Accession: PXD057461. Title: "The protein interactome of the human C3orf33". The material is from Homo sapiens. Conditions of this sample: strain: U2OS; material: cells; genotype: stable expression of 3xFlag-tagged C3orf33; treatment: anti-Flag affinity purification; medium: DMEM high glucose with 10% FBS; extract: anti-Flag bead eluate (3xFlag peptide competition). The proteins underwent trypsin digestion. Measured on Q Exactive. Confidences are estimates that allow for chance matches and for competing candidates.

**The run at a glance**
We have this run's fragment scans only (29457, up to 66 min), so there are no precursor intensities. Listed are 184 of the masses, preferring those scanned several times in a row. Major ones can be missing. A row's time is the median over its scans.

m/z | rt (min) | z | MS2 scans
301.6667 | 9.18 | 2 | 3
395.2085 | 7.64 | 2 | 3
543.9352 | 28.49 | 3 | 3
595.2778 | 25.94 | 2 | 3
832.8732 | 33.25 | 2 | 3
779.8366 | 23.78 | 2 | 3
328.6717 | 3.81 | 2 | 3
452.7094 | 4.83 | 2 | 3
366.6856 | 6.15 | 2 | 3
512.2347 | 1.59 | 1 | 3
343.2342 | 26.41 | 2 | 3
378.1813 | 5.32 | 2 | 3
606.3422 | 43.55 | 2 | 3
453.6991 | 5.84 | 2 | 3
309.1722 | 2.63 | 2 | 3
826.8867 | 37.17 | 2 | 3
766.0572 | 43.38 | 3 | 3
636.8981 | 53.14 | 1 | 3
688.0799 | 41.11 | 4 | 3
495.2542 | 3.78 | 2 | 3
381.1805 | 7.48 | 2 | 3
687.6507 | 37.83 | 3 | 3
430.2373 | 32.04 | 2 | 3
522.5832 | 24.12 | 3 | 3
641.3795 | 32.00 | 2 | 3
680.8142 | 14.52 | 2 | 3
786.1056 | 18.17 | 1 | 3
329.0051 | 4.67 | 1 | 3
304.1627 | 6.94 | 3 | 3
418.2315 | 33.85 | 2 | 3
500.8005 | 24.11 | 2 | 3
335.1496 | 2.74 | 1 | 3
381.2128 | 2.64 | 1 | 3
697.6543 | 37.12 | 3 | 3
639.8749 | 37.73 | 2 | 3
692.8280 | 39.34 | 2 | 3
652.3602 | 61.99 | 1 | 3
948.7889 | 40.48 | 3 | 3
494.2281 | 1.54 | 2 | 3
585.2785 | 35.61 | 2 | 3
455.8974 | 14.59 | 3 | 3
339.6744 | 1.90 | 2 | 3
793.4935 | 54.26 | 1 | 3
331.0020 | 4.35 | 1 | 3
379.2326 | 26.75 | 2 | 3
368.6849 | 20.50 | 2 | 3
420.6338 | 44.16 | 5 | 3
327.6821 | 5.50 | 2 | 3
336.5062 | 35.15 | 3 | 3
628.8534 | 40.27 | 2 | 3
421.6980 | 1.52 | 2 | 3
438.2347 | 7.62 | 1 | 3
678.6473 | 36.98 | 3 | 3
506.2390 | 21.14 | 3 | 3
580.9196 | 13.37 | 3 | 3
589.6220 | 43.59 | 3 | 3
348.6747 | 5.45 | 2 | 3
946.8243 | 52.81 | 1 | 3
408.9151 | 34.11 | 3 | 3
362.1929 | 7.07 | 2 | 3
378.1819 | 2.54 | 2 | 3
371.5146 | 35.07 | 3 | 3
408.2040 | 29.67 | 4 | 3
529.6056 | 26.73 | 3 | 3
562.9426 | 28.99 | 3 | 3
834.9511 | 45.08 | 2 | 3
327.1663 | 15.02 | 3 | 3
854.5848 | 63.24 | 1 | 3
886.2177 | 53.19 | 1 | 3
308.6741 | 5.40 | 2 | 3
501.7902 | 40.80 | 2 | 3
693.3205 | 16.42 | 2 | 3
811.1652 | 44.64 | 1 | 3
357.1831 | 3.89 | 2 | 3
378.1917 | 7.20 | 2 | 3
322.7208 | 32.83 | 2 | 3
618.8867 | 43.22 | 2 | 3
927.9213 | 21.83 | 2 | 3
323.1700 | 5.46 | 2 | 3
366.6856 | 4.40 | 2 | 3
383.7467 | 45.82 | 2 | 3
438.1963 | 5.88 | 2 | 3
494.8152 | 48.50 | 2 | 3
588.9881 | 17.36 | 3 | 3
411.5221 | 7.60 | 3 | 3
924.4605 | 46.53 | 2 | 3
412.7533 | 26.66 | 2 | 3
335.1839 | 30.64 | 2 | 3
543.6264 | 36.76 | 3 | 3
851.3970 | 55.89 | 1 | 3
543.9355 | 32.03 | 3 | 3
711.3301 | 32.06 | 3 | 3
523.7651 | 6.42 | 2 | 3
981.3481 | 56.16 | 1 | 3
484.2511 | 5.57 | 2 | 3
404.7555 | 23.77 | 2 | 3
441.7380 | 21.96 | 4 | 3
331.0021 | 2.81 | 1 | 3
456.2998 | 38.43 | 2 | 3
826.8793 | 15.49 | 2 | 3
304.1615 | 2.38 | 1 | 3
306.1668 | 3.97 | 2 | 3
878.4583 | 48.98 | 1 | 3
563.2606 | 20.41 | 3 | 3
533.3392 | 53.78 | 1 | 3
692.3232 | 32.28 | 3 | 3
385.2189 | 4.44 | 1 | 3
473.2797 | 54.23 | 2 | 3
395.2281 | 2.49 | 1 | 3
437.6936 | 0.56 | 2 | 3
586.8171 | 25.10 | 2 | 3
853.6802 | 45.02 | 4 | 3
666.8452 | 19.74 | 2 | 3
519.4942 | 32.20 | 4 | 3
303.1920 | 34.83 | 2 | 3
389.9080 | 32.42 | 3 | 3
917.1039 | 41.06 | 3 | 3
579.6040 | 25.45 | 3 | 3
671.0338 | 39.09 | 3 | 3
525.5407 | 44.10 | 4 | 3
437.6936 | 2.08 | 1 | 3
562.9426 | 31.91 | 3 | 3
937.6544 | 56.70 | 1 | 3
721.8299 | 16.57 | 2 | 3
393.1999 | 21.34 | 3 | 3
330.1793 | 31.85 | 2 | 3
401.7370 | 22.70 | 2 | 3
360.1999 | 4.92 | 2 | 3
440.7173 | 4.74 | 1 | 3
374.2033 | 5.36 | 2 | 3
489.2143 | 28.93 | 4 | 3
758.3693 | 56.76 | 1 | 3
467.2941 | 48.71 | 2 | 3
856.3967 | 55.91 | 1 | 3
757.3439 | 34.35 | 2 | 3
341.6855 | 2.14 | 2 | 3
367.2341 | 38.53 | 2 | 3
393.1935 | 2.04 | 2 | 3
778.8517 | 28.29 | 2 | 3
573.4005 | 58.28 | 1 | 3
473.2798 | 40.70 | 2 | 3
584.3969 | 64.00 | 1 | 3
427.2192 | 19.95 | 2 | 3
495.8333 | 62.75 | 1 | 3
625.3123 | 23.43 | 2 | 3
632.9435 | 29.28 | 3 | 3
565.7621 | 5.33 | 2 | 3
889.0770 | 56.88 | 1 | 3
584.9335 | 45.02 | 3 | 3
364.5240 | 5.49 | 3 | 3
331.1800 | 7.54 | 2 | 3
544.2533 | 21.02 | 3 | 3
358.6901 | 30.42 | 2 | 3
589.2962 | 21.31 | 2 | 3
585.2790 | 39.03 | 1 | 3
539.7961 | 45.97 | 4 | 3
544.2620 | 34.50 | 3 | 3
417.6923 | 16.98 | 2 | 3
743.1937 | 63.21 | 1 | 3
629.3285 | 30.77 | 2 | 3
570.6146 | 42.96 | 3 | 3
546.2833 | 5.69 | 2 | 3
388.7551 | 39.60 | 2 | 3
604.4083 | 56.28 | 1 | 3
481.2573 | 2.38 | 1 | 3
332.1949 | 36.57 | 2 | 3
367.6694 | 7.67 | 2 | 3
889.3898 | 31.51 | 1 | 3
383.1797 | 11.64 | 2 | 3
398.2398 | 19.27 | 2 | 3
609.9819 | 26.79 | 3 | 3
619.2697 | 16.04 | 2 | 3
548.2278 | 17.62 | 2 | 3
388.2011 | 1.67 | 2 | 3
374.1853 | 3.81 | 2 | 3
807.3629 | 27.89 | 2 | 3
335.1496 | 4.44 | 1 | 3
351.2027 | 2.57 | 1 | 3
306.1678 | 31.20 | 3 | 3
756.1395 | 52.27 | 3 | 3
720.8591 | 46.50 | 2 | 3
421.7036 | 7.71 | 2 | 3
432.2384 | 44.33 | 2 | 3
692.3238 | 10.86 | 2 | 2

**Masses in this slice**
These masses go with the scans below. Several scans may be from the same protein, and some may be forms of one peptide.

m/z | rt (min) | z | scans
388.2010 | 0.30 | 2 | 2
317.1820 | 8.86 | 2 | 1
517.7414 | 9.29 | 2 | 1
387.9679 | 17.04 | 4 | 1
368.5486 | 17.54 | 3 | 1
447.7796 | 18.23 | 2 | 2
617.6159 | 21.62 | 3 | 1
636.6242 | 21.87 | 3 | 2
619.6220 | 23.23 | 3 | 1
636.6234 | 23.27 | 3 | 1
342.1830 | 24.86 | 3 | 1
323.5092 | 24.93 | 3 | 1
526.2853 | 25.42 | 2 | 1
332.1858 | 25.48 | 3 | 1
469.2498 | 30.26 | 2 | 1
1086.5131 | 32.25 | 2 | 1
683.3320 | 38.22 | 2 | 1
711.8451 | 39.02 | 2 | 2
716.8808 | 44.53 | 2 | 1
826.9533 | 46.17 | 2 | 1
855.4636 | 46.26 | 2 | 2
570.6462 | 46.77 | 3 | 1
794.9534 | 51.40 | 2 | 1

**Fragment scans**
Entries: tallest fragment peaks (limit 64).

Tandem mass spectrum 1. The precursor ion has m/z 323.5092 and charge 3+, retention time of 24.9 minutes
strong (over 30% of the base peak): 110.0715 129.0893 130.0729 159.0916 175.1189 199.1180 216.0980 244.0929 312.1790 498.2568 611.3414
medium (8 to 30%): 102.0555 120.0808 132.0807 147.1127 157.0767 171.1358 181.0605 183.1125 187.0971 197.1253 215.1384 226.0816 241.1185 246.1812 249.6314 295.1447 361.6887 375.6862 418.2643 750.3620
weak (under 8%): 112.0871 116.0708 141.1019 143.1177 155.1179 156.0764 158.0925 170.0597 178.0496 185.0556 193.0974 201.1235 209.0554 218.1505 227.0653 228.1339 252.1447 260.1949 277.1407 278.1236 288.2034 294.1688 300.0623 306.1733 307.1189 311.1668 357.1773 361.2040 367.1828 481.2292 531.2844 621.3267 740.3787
Candidates, best first:
  LNEIWHR as its M+1 isotope (near certain)
From: Chromodomain-helicase-DNA-binding protein 3 (CHD3, Q12873)
Fragment annotation: 175.1189 y1 | 312.1790 y2 | 498.2568 y3 | 249.6314 y3^2 | 611.3414 y4 | 306.1733 y4^2 | 740.3787 y5 | 228.1339 b2 | 357.1773 b3 | 158.0925 y1-NH3 | 294.1688 y2-H2O | 481.2292 y3-NH3 | 241.1185 y3-NH3^2 | 361.6887 y5-H2O^2 | 216.0980 internal NE-CO | 226.0816 internal NE-H2O | 244.0929 internal NE | 102.0555 E immonium | 110.0715 H immonium | 112.0871 R-NH3 immonium | 159.0916 W immonium

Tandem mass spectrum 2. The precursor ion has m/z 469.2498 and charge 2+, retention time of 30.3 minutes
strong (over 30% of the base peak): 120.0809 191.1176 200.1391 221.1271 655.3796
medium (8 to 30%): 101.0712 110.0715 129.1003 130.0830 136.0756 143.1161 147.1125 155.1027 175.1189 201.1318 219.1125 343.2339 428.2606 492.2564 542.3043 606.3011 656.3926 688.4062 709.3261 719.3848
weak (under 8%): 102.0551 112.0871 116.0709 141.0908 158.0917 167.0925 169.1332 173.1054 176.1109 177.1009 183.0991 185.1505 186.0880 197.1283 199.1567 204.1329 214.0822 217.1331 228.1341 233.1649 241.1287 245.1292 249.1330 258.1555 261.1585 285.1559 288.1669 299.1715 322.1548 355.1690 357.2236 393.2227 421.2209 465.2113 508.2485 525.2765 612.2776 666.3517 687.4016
Candidates, best first:
  AFLNAVM[Oxidation]R (near certain)
From: Chromodomain-helicase-DNA-binding protein 3 (CHD3, Q12873)
Fragment annotation: 175.1189 y1 | 322.1548 y2 | 421.2209 y3 | 492.2564 y4 | 606.3011 y5 | 719.3848 y6 | 219.1125 b2 | 158.0917 y1-NH3 | 258.1555 y2-CH4SO | 357.2236 y3-CH4SO | 428.2606 y4-CH4SO | 542.3043 y5-CH4SO | 191.1176 a2 | 285.1559 internal NAV | 299.1715 internal LNA | 112.0871 R-NH3 immonium | 120.0809 F immonium

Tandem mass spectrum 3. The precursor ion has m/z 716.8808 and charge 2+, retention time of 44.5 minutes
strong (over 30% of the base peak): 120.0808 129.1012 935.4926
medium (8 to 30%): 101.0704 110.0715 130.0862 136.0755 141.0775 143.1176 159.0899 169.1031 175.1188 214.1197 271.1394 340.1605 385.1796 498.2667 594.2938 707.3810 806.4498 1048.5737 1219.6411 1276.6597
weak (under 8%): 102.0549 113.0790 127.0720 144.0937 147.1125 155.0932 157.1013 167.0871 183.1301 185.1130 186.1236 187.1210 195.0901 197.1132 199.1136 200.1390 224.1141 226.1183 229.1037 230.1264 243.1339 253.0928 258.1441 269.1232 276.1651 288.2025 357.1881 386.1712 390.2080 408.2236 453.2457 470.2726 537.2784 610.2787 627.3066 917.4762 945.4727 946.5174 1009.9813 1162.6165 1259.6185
Candidates, best first:
  [Carbamidomethyl]-VGGNIEVLGFNTR (very likely)
From: Chromodomain-helicase-DNA-binding protein 3 (CHD3, Q12873)
Fragment annotation: 175.1188 y1 | 276.1651 y2 | 390.2080 y3 | 537.2784 y4 | 594.2938 y5 | 707.3810 y6 | 806.4498 y7 | 935.4926 y8 | 1048.5737 y9 | 1162.6165 y10 | 1219.6411 y11 | 1276.6597 y12 | 214.1197 b2 | 271.1394 b3 | 385.1796 b4 | 498.2667 b5 | 627.3066 b6 | 917.4762 y8-H2O | 610.2787 b6-NH3 | 129.1012 a1 | 186.1236 a2 | 357.1881 a4 | 470.2726 a5 | 243.1339 internal IE | 102.0549 E immonium | 120.0808 F immonium

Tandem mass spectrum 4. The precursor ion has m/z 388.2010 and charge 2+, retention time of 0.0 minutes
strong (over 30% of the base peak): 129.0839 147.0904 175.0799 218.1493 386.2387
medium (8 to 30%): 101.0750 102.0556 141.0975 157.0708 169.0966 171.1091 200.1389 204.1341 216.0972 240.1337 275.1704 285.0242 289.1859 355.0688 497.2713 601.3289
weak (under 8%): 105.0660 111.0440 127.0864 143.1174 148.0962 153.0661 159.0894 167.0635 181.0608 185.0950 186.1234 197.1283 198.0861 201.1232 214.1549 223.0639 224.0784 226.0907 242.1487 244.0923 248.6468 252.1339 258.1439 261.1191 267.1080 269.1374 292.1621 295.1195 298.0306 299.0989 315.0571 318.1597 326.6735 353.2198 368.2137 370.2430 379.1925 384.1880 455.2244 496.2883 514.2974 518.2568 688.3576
Candidates, best first:
  SSSQPAAK (near certain)
From: Metastasis-associated protein MTA2 (MTA2, O94776)
Fragment annotation: 218.1493 y2 | 289.1859 y3 | 386.2387 y4 | 514.2974 y5 | 601.3289 y6 | 688.3576 y7 | 200.1389 y2-H2O | 201.1232 y2-NH3 | 497.2713 y5-NH3 | 292.1621 y6-H2O^2 | 244.0923 b3-H2O | 379.1925 precursor-H2O^2 | 240.1337 internal PAA | 384.1880 internal SQPA

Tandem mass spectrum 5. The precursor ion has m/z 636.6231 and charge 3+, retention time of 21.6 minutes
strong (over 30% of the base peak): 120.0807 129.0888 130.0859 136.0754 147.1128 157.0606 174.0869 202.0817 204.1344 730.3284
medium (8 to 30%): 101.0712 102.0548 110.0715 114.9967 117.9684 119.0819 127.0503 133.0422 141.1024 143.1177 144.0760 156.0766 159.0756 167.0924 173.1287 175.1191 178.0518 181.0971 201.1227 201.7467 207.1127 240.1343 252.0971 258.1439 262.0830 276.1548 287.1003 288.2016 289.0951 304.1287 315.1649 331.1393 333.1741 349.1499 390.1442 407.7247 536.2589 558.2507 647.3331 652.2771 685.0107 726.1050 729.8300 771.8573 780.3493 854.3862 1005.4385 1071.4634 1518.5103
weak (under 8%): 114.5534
Candidates, best first:
  NSFTC[Carbamidomethyl]QVTH[Carbamidomethyl]EGNTVEK (long shot)
  NSFTC[Carbamidomethyl]QVTHE[Carbamidomethyl]GNTVEK (long shot)
Fragment annotation under the best match: 147.1128 y1 | 276.1548 y2 | 647.3331 y6 | 536.2589 y9^2 | 729.8300 y12^2 | 780.3493 y13^2 | 202.0817 b2 | 349.1499 b3 | 130.0859 y1-NH3 | 258.1439 y2-H2O | 315.1649 y6-H2O^2 | 331.1393 b3-H2O | 174.0869 a2 | 390.1442 internal TC[Carbamidomethyl]Q | 101.0712 Q immonium | 102.0548 E immonium | 110.0715 H immonium | 120.0807 F immonium | 133.0422 C(cam) immonium | 730.3284 y12^2 13C

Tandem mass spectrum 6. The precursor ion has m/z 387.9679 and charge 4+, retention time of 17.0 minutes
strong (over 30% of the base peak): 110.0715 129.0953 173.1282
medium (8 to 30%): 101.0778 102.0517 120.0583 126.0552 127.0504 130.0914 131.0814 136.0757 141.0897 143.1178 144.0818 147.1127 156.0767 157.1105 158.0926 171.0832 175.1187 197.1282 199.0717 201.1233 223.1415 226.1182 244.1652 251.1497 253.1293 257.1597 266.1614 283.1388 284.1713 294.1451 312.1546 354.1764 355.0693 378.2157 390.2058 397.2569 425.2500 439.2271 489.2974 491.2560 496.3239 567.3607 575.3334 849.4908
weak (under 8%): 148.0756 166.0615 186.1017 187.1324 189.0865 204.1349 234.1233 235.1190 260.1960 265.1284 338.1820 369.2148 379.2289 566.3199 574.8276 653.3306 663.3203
Candidates, best first:
  ESLAGNKPANAVLHK (near certain)
From: Chromodomain-helicase-DNA-binding protein 3 (CHD3, Q12873) (or a close relative)
Fragment annotation: 147.1127 y1 | 284.1713 y2 | 397.2569 y3 | 496.3239 y4 | 567.3607 y5 | 849.4908 y8 | 425.2500 y8^2 | 489.2974 y9^2 | 574.8276 y11^2 | 266.1614 y2-H2O | 566.3199 y11-NH3^2 | 199.0717 b2-H2O | 312.1546 b3-H2O | 390.2058 b8-H2O^2 | 189.0865 a2 | 283.1388 internal PAN | 354.1764 internal PANA | 110.0715 H immonium

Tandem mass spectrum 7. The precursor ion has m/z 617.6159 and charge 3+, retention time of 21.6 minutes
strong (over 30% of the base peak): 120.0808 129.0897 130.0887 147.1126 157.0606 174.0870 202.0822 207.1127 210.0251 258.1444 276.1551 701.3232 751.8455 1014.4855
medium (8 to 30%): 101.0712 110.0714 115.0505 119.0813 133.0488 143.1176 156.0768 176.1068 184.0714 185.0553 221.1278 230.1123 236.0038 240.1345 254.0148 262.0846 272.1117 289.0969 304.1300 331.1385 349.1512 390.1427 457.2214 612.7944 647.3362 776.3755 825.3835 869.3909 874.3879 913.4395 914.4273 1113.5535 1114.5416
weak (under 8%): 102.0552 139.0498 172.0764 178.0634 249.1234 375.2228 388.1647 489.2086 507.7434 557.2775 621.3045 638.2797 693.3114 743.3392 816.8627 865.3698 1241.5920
Candidates, best first:
  NSFTC[Carbamidomethyl]QVTHEGNTVEK (near certain)
Fragment annotation: 147.1126 y1 | 276.1551 y2 | 375.2228 y3 | 647.3362 y6 | 776.3755 y7 | 913.4395 y8 | 457.2214 y8^2 | 1014.4855 y9 | 507.7434 y9^2 | 1113.5535 y10 | 557.2775 y10^2 | 1241.5920 y11 | 621.3045 y11^2 | 701.3232 y12^2 | 751.8455 y13^2 | 825.3835 y14^2 | 202.0822 b2 | 349.1512 b3 | 130.0887 y1-NH3 | 258.1444 y2-H2O | 612.7944 y11-NH3^2 | 743.3392 y13-NH3^2 | 816.8627 y14-NH3^2 | 184.0714 b2-H2O | 185.0553 b2-NH3 | 331.1385 b3-H2O | 174.0870 a2 | 221.1278 internal FT-CO | 249.1234 internal FT | 262.0846 internal TC[Carbamidomethyl] | 289.0969 internal C[Carbamidomethyl]Q | 388.1647 internal C[Carbamidomethyl]QV | 390.1427 internal TC[Carbamidomethyl]Q | 489.2086 internal TC[Carbamidomethyl]QV | 101.0712 Q immonium | 102.0552 E immonium | 110.0714 H immonium | 120.0808 F immonium

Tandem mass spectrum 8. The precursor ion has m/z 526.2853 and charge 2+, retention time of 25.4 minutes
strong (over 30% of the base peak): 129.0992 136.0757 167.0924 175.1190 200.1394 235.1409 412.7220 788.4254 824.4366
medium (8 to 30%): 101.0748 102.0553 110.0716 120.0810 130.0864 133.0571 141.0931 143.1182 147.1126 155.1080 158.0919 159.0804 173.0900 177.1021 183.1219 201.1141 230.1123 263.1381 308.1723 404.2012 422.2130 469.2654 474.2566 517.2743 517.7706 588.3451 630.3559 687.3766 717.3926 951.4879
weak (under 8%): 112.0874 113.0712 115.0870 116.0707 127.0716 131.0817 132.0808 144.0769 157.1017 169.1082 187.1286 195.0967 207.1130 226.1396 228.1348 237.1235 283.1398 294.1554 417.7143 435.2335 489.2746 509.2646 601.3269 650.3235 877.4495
Candidates, best first:
  NIH[Carbamidomethyl]LNLDR (very likely)
From: RNA-binding protein 8A (RBM8A, Q9Y5S9)
Fragment annotation: 175.1190 y1 | 517.2743 y4 | 630.3559 y5 | 824.4366 y6 | 412.7220 y6^2 | 469.2654 y7^2 | 228.1348 b2 | 422.2130 b3 | 877.4495 b7 | 158.0919 y1-NH3 | 404.2012 b3-H2O | 200.1394 a2 | 517.7706 precursor-NH3^2 | 110.0716 H immonium | 112.0874 R-NH3 immonium

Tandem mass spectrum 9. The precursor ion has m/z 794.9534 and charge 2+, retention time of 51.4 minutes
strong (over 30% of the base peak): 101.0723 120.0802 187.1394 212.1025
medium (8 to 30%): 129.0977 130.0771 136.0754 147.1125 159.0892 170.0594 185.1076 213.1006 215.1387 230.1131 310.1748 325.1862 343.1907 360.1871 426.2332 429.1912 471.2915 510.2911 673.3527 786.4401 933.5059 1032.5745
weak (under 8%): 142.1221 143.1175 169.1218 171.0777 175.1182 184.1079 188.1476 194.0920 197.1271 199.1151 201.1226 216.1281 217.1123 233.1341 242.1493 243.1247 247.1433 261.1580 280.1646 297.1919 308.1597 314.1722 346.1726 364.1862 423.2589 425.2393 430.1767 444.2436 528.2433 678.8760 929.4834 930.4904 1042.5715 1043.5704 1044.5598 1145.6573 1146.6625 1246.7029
Candidates, best first:
  TIQTIVFLYSLYK (near certain)
From: Chromodomain-helicase-DNA-binding protein 3 (CHD3, Q12873)
Fragment annotation: 147.1125 y1 | 310.1748 y2 | 423.2589 y3 | 510.2911 y4 | 673.3527 y5 | 786.4401 y6 | 933.5059 y7 | 1032.5745 y8 | 1145.6573 y9 | 1246.7029 y10 | 215.1387 b2 | 444.2436 b4 | 678.8760 y11-H2O^2 | 197.1271 b2-H2O | 325.1862 b3-H2O | 426.2332 b4-H2O | 346.1726 internal LYS-H2O | 364.1862 internal LYS | 120.0802 F immonium | 136.0754 Y immonium | 1146.6625 y9 13C

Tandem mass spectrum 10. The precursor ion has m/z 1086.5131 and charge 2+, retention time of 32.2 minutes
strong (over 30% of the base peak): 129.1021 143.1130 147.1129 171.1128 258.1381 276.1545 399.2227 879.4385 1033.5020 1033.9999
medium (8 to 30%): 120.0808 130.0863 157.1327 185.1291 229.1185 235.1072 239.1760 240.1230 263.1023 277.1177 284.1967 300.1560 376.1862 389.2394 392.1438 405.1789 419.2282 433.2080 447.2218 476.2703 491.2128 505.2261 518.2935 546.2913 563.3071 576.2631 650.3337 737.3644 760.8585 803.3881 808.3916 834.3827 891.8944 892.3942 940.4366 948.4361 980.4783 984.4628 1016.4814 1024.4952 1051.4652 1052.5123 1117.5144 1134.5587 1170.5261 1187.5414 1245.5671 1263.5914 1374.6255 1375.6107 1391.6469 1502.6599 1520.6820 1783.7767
Candidates, best first:
  VALDFEQEMAMVASSSSLEK (near certain)
From: POTE ankyrin domain family member J (POTEJ, P0CG39)
Fragment annotation: 147.1129 y1 | 276.1545 y2 | 389.2394 y3 | 476.2703 y4 | 563.3071 y5 | 650.3337 y6 | 737.3644 y7 | 808.3916 y8 | 171.1128 b2 | 284.1967 b3 | 399.2227 b4 | 546.2913 b5 | 803.3881 b7 | 1783.7767 b17 | 129.1021 y1-H2O | 130.0863 y1-NH3 | 518.2935 a5 | 300.1560 internal ALD | 376.1862 internal LDF | 392.1438 internal DFE | 405.1789 internal FEQ | 447.2218 internal ALDF | 505.2261 internal LDFE | 120.0808 F immonium

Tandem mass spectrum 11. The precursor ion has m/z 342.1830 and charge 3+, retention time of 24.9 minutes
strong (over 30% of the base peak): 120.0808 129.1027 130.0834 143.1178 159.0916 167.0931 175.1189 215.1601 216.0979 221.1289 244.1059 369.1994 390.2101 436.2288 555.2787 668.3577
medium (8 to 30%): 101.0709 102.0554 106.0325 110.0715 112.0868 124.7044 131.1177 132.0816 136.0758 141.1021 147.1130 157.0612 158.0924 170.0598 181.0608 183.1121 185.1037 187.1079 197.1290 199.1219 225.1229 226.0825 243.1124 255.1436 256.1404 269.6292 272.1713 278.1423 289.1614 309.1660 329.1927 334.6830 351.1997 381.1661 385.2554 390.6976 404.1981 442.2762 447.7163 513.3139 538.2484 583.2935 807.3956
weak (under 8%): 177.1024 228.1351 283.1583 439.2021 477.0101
Candidates, best first:
  LNEIWH[Carbamidomethyl]R (very likely)
From: Chromodomain-helicase-DNA-binding protein 3 (CHD3, Q12873)
Fragment annotation: 175.1189 y1 | 369.1994 y2 | 185.1037 y2^2 | 555.2787 y3 | 278.1423 y3^2 | 668.3577 y4 | 334.6830 y4^2 | 228.1351 b2 | 158.0924 y1-NH3 | 538.2484 y3-NH3 | 269.6292 y3-NH3^2 | 390.6976 y5-NH3^2 | 447.7163 y6-NH3^2 | 102.0554 E immonium | 110.0715 H immonium | 112.0868 R-NH3 immonium | 159.0916 W immonium

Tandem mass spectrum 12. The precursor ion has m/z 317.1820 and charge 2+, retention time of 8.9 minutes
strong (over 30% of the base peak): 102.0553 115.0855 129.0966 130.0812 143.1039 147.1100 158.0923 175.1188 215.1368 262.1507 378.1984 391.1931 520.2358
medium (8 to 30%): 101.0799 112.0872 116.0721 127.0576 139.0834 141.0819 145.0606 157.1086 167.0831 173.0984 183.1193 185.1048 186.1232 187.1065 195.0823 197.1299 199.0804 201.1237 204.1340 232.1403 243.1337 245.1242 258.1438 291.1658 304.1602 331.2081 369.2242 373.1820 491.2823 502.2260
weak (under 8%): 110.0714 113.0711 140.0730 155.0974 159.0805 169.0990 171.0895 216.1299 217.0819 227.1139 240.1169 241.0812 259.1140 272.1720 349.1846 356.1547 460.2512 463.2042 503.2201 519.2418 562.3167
Candidates, best first:
  AAISSGK (very likely)
From: Chromodomain-helicase-DNA-binding protein 3 (CHD3, Q12873)
Fragment annotation: 147.1100 y1 | 204.1340 y2 | 291.1658 y3 | 378.1984 y4 | 491.2823 y5 | 562.3167 y6 | 186.1232 y2-H2O | 187.1065 y2-NH3 | 115.0855 a2

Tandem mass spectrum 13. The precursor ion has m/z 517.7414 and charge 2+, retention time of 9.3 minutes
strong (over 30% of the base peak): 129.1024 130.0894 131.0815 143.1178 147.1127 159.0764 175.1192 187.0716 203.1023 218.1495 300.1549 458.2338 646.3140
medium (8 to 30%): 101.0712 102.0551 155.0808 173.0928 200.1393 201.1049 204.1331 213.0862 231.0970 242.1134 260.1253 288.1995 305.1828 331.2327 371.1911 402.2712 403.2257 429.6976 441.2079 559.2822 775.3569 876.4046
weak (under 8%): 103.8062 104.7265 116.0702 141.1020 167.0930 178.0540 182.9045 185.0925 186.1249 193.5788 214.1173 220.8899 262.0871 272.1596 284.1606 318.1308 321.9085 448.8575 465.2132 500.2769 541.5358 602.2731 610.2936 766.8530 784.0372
Candidates, best first:
  SATESTPGER (near certain)
From: Chromodomain-helicase-DNA-binding protein 3 (CHD3, Q12873)
Fragment annotation: 175.1192 y1 | 458.2338 y4 | 559.2822 y5 | 646.3140 y6 | 775.3569 y7 | 876.4046 y8 | 159.0764 b2 | 260.1253 b3 | 441.2079 y4-NH3 | 429.6976 y8-H2O^2 | 242.1134 b3-H2O | 131.0815 a2 | 318.1308 internal TES | 102.0551 E immonium

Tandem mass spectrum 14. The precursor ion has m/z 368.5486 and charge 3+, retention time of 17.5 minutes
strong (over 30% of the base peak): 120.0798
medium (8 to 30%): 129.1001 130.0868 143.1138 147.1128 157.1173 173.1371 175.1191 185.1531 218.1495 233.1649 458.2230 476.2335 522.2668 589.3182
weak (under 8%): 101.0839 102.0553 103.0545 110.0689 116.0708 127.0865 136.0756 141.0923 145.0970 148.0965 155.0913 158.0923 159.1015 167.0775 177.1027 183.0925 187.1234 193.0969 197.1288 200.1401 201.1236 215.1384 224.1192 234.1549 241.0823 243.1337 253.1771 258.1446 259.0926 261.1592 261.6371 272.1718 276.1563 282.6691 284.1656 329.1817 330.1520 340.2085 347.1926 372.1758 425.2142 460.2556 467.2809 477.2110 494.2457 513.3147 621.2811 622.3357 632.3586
Candidates, best first:
  LATSVLKDEK (very likely)
From: RNA polymerase-associated protein CTR9 homolog (CTR9, Q6PD62)
Fragment annotation: 147.1128 y1 | 276.1563 y2 | 632.3586 y5 | 460.2556 y8^2 | 130.0868 y1-NH3 | 258.1446 y2-H2O | 102.0553 E immonium

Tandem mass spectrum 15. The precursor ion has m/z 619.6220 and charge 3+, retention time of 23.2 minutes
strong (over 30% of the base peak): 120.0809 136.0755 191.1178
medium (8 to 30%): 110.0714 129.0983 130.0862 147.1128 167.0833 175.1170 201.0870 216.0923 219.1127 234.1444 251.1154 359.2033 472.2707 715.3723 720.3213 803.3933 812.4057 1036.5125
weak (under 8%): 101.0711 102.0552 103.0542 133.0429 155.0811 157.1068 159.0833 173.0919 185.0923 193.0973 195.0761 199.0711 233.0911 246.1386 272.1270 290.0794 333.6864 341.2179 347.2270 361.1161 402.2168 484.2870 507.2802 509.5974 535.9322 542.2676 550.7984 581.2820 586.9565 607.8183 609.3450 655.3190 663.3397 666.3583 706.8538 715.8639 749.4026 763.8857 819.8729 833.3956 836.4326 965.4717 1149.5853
Candidates, best first:
  FAEAEC[Carbamidomethyl]LAESHQHLSK (near certain)
From: Chromodomain-helicase-DNA-binding protein 3 (CHD3, Q12873)
Fragment annotation: 147.1128 y1 | 234.1444 y2 | 347.2270 y3 | 484.2870 y4 | 749.4026 y6 | 836.4326 y7 | 965.4717 y8 | 1036.5125 y9 | 1149.5853 y10 | 655.3190 y11^2 | 819.8729 y14^2 | 219.1127 b2 | 130.0862 y1-NH3 | 191.1178 a2 | 361.1161 internal AEC[Carbamidomethyl] | 101.0711 Q immonium | 102.0552 E immonium | 110.0714 H immonium | 120.0809 F immonium | 133.0429 C(cam) immonium

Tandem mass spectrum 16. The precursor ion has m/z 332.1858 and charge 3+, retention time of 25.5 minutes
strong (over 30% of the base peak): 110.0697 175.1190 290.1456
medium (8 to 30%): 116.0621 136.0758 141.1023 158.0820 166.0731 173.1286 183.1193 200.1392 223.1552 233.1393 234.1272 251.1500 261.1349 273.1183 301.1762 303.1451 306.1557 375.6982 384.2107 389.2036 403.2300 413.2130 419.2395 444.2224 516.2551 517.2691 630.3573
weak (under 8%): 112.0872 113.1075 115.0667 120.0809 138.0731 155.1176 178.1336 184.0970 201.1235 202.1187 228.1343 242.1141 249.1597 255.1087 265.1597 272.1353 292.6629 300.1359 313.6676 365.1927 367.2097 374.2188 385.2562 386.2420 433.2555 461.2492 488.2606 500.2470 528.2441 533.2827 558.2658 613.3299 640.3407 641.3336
Compared with scan 8, the neutral mass is about 57.02 Da lighter. The peaks in common include scan 8's b2, y1, y4 and y5. Moved by the same mass, divided by the ion's charge: scan 8's b3 to 365.1927, y6^2 to 384.2107.
Candidates, best first:
  NIHLNLDR (near certain)
From: RNA-binding protein 8A (RBM8A, Q9Y5S9)
Fragment annotation: 175.1190 y1 | 290.1456 y2 | 403.2300 y3 | 202.1187 y3^2 | 517.2691 y4 | 630.3573 y5 | 384.2107 y6^2 | 228.1343 b2 | 365.1927 b3 | 272.1353 y2-H2O | 273.1183 y2-NH3 | 500.2470 y4-NH3 | 613.3299 y5-NH3 | 375.6982 y6-NH3^2 | 461.2492 b4-NH3 | 200.1392 a2 | 223.1552 internal IH-CO | 251.1500 internal IH | 110.0697 H immonium | 112.0872 R-NH3 immonium

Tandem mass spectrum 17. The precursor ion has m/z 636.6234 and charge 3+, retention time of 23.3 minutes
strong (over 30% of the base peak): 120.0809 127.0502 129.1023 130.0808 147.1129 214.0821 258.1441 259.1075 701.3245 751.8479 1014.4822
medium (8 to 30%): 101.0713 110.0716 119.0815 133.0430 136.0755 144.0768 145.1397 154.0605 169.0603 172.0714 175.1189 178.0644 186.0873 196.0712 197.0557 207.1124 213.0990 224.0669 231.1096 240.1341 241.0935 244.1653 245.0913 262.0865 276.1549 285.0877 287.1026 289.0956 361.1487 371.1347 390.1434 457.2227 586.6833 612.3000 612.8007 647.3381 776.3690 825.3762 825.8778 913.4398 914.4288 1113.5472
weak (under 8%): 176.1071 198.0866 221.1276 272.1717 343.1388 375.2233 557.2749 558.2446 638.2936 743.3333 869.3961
Relative to scan 7, this peptide measures about 57.02 Da heavier. Recurring here: that scan's y8, y8^2, y9, y10, y10^2, y12^2, y13^2 and y14^2. Shifted by that mass: that scan's b2 to 259.1075.
Candidates, best first:
  [Carbamidomethyl]-NSFTC[Carbamidomethyl]QVTHEGNTVEK (very likely)
Fragment annotation: 147.1129 y1 | 276.1549 y2 | 375.2233 y3 | 647.3381 y6 | 776.3690 y7 | 913.4398 y8 | 457.2227 y8^2 | 1014.4822 y9 | 1113.5472 y10 | 557.2749 y10^2 | 701.3245 y12^2 | 751.8479 y13^2 | 825.3762 y14^2 | 172.0714 b1 | 259.1075 b2 | 129.1023 y1-H2O | 258.1441 y2-H2O | 612.3000 y11-H2O^2 | 612.8007 y11-NH3^2 | 743.3333 y13-NH3^2 | 241.0935 b2-H2O | 144.0768 a1 | 231.1096 a2 | 262.0865 internal TC[Carbamidomethyl] | 289.0956 internal C[Carbamidomethyl]Q | 390.1434 internal TC[Carbamidomethyl]Q | 101.0713 Q immonium | 110.0716 H immonium | 120.0809 F immonium | 133.0430 C(cam) immonium | 825.8778 y14^2 13C

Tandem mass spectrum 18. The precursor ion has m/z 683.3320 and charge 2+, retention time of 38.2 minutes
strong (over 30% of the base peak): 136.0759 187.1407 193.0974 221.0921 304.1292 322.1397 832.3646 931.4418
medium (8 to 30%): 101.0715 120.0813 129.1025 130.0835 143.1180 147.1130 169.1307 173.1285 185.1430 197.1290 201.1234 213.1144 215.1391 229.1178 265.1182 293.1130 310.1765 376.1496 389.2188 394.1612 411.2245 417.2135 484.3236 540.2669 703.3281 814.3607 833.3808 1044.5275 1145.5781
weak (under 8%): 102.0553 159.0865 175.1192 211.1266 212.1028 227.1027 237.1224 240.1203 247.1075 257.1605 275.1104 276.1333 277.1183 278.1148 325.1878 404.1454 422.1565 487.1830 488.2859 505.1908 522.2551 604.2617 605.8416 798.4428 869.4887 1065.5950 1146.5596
Candidates, best first:
  GYTLVEYETYK (near certain)
From: RNA-binding protein 8A (RBM8A, Q9Y5S9)
Fragment annotation: 147.1130 y1 | 310.1765 y2 | 411.2245 y3 | 540.2669 y4 | 703.3281 y5 | 931.4418 y7 | 1044.5275 y8 | 1145.5781 y9 | 221.0921 b2 | 322.1397 b3 | 129.1025 y1-H2O | 522.2551 y4-H2O | 814.3607 y6-H2O | 304.1292 b3-H2O | 417.2135 b4-H2O | 193.0974 a2 | 197.1290 internal TL-H2O | 201.1234 internal VE-CO | 215.1391 internal TL | 229.1178 internal VE | 237.1224 internal YT-CO | 247.1075 internal YT-H2O | 265.1182 internal YT | 293.1130 internal EY | 376.1496 internal YET-H2O | 394.1612 internal YET | 404.1454 internal EYE-H2O | 422.1565 internal EYE | 102.0553 E immonium | 136.0759 Y immonium

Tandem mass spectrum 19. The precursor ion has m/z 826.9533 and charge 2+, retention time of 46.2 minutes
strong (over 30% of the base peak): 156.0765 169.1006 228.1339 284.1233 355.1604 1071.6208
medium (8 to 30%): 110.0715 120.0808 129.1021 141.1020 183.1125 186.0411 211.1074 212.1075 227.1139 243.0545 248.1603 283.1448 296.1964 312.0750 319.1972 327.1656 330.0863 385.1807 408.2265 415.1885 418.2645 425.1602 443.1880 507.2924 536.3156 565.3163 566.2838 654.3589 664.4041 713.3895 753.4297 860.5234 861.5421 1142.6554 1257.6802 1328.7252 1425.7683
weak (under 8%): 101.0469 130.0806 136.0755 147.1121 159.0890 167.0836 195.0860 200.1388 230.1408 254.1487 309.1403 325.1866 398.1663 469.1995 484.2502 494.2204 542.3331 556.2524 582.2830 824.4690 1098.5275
Candidates, best first:
  LNPADAPNPVVFVATK (near certain)
From: Metastasis-associated protein MTA2 (MTA2, O94776)
Fragment annotation: 147.1121 y1 | 248.1603 y2 | 319.1972 y3 | 418.2645 y4 | 664.4041 y6 | 860.5234 y8 | 1071.6208 y10 | 536.3156 y10^2 | 1142.6554 y11 | 1257.6802 y12 | 1328.7252 y13 | 1425.7683 y14 | 713.3895 y14^2 | 228.1339 b2 | 325.1866 b3 | 582.2830 b6 | 129.1021 y1-H2O | 211.1074 b2-NH3 | 494.2204 b5-NH3 | 200.1388 a2 | 284.1233 internal PAD | 296.1964 internal PVV | 355.1604 internal PADA | 398.1663 internal NPAD | 408.2265 internal PNPV | 507.2924 internal PNPVV | 542.3331 internal PVVFV | 654.3589 internal PNPVVF | 120.0808 F immonium

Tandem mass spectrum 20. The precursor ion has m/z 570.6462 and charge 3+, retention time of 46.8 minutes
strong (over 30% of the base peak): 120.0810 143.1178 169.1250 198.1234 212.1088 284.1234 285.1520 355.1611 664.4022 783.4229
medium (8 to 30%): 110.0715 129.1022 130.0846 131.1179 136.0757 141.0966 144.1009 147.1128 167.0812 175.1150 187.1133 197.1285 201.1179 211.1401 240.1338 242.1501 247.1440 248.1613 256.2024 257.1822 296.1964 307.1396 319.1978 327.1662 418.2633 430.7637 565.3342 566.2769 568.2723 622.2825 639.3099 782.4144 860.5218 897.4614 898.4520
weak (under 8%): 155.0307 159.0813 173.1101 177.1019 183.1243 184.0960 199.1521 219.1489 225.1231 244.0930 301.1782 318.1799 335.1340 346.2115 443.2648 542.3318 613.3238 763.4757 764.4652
Compared with scan 19, this peptide measures about 57.02 Da heavier. The peaks in common include scan 19's y1, y2, y3, y4, y6 and y8. Moved by the same mass: that scan's b2 to 285.1520, b6 to 639.3099.
Candidates, best first:
  [Carbamidomethyl]-LNPADAPNPVVFVATK (likely)
From: Metastasis-associated protein MTA2 (MTA2, O94776), if the peptide is right
Fragment annotation: 147.1128 y1 | 248.1613 y2 | 319.1978 y3 | 418.2633 y4 | 565.3342 y5 | 664.4022 y6 | 763.4757 y7 | 860.5218 y8 | 430.7637 y8^2 | 285.1520 b2 | 568.2723 b5 | 639.3099 b6 | 129.1022 y1-H2O | 130.0846 y1-NH3 | 622.2825 b6-NH3 | 143.1178 a1 | 284.1234 internal PAD | 296.1964 internal PVV | 318.1799 internal FVA | 346.2115 internal VVF | 355.1611 internal PADA | 443.2648 internal PVVF | 542.3318 internal PVVFV | 120.0810 F immonium

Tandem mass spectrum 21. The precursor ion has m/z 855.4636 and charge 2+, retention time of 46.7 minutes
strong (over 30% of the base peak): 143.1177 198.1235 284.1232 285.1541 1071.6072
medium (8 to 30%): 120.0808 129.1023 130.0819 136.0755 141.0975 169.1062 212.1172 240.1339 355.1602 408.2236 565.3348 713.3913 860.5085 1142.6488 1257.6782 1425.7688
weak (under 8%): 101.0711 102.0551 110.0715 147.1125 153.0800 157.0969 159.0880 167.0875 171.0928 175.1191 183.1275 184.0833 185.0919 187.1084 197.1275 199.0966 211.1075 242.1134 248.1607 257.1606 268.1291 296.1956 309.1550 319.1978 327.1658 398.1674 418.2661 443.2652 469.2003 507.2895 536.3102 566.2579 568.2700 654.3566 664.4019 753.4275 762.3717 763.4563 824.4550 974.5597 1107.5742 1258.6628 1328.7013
Compared with scan 19, this peptide measures about 57.02 Da heavier. The peaks in common include that scan's y8, y10, y10^2, y11, y12, y13, y14 and y14^2. Moved by the same mass: scan 19's b2 to 285.1541.
Candidates, best first:
  [Carbamidomethyl]-LNPADAPNPVVFVATK (likely)
From: Metastasis-associated protein MTA2 (MTA2, O94776), if the peptide is right
Fragment annotation: 147.1125 y1 | 248.1607 y2 | 319.1978 y3 | 418.2661 y4 | 565.3348 y5 | 664.4019 y6 | 763.4563 y7 | 860.5085 y8 | 974.5597 y9 | 1071.6072 y10 | 536.3102 y10^2 | 1142.6488 y11 | 1257.6782 y12 | 1328.7013 y13 | 1425.7688 y14 | 713.3913 y14^2 | 285.1541 b2 | 568.2700 b5 | 129.1023 y1-H2O | 268.1291 b2-NH3 | 143.1177 a1 | 257.1606 a2 | 197.1275 internal PV | 284.1232 internal PAD | 296.1956 internal PVV | 309.1550 internal PNP | 355.1602 internal PADA | 398.1674 internal NPAD | 408.2236 internal PNPV | 443.2652 internal PVVF | 507.2895 internal PNPVV | 566.2579 internal PADAPN | 654.3566 internal PNPVVF | 120.0808 F immonium

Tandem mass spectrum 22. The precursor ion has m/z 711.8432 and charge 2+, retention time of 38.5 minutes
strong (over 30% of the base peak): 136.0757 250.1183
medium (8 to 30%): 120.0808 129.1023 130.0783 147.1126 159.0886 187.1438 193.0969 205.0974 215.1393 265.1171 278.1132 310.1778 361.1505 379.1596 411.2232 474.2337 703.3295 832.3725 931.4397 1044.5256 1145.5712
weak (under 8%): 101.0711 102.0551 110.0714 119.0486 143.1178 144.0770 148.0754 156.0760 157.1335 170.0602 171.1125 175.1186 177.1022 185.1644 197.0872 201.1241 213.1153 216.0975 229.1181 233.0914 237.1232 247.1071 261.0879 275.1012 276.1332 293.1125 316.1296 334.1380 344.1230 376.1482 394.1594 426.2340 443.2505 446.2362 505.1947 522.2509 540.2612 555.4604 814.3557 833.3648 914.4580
Relative to scan 18, this peptide measures about 57.02 Da heavier. The peaks in common include scan 18's y1, y2, y3, y4, y5, y7, y8 and y9. Moved by the same mass: that scan's b2 to 278.1132, b3 to 379.1596.
Candidates, best first:
  [Carbamidomethyl]-GYTLVEYETYK (likely)
From: RNA-binding protein 8A (RBM8A, Q9Y5S9), if the peptide is right
Fragment annotation: 147.1126 y1 | 310.1778 y2 | 411.2232 y3 | 540.2612 y4 | 703.3295 y5 | 832.3725 y6 | 931.4397 y7 | 1044.5256 y8 | 1145.5712 y9 | 278.1132 b2 | 379.1596 b3 | 129.1023 y1-H2O | 522.2509 y4-H2O | 814.3557 y6-H2O | 361.1505 b3-H2O | 474.2337 b4-H2O | 250.1183 a2 | 187.1438 internal TL-CO | 201.1241 internal VE-CO | 215.1393 internal TL | 229.1181 internal VE | 237.1232 internal YT-CO | 247.1071 internal YT-H2O | 265.1171 internal YT | 275.1012 internal EY-H2O | 293.1125 internal EY | 376.1482 internal YET-H2O | 394.1594 internal YET | 443.2505 internal TLVE | 102.0551 E immonium | 136.0757 Y immonium

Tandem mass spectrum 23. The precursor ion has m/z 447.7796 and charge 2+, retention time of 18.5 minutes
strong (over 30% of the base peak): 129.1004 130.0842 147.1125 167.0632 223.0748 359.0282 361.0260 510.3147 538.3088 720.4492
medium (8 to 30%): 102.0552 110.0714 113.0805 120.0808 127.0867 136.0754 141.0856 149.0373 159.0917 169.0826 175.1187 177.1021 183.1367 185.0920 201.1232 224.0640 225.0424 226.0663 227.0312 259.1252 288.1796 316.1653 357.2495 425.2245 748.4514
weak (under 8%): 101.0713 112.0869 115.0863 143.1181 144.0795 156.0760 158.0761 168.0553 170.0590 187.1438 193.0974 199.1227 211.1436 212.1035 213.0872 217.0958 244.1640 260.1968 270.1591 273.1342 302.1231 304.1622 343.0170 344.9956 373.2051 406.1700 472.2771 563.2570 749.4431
Candidates, best first: unidentified

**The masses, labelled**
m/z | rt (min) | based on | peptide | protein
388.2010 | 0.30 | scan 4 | SSSQPAAK | MTA2
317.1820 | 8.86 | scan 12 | AAISSGK | CHD3
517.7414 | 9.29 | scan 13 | SATESTPGER | CHD3
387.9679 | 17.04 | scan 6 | ESLAGNKPANAVLHK | CHD3 (or a close relative)
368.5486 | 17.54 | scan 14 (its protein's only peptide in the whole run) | LATSVLKDEK | CTR9 (rests on one peptide)
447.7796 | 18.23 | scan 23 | not assigned | -
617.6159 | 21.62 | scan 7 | NSFTC[Carbamidomethyl]QVTHEGNTVEK | -
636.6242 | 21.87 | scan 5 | NSFTC[Carbamidomethyl]QVTH[Carbamidomethyl]EGNTVEK (only a guess) | -
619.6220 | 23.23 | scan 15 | FAEAEC[Carbamidomethyl]LAESHQHLSK | CHD3
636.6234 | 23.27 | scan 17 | [Carbamidomethyl]-NSFTC[Carbamidomethyl]QVTHEGNTVEK | -
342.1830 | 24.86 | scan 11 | LNEIWH[Carbamidomethyl]R | CHD3
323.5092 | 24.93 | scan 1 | LNEIWHR as its M+1 isotope | CHD3
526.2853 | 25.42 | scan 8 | NIH[Carbamidomethyl]LNLDR | RBM8A
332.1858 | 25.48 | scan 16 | NIHLNLDR | RBM8A
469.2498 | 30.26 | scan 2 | AFLNAVM[Oxidation]R | CHD3
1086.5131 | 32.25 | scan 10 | VALDFEQEMAMVASSSSLEK | POTEJ
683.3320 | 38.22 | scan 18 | GYTLVEYETYK | RBM8A
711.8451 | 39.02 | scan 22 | [Carbamidomethyl]-GYTLVEYETYK (uncertain) | RBM8A, if the peptide is right
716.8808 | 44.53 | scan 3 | [Carbamidomethyl]-VGGNIEVLGFNTR | CHD3
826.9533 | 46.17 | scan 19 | LNPADAPNPVVFVATK | MTA2
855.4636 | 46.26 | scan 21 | [Carbamidomethyl]-LNPADAPNPVVFVATK (uncertain) | MTA2, if the peptide is right
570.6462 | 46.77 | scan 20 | [Carbamidomethyl]-LNPADAPNPVVFVATK (uncertain) | MTA2, if the peptide is right
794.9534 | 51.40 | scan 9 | TIQTIVFLYSLYK | CHD3

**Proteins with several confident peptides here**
- Scans 1, 2, 3, 6, 9, 11, 12, 13 and 15: 8 peptides of Chromodomain-helicase-DNA-binding protein 3 (CHD3, Q12873). These scans cover residues 768-780, 1403-1415, 1419-1426, 1641-1650, 1729-1742 and 1833-1863 of its 2000 residues. 1 of the peptides could also come from a close relative.
- Scans 4 and 19: 2 peptides of Metastasis-associated protein MTA2 (MTA2, O94776). These scans cover residues 585-592 and 596-611 of its 668 residues. Scans 20 and 21 may belong here too.
- Scans 8, 16 and 18: 2 peptides of RNA-binding protein 8A (RBM8A, Q9Y5S9). These scans cover residues 101-108 and 115-125 of its 174 residues. Scan 22 may belong here too.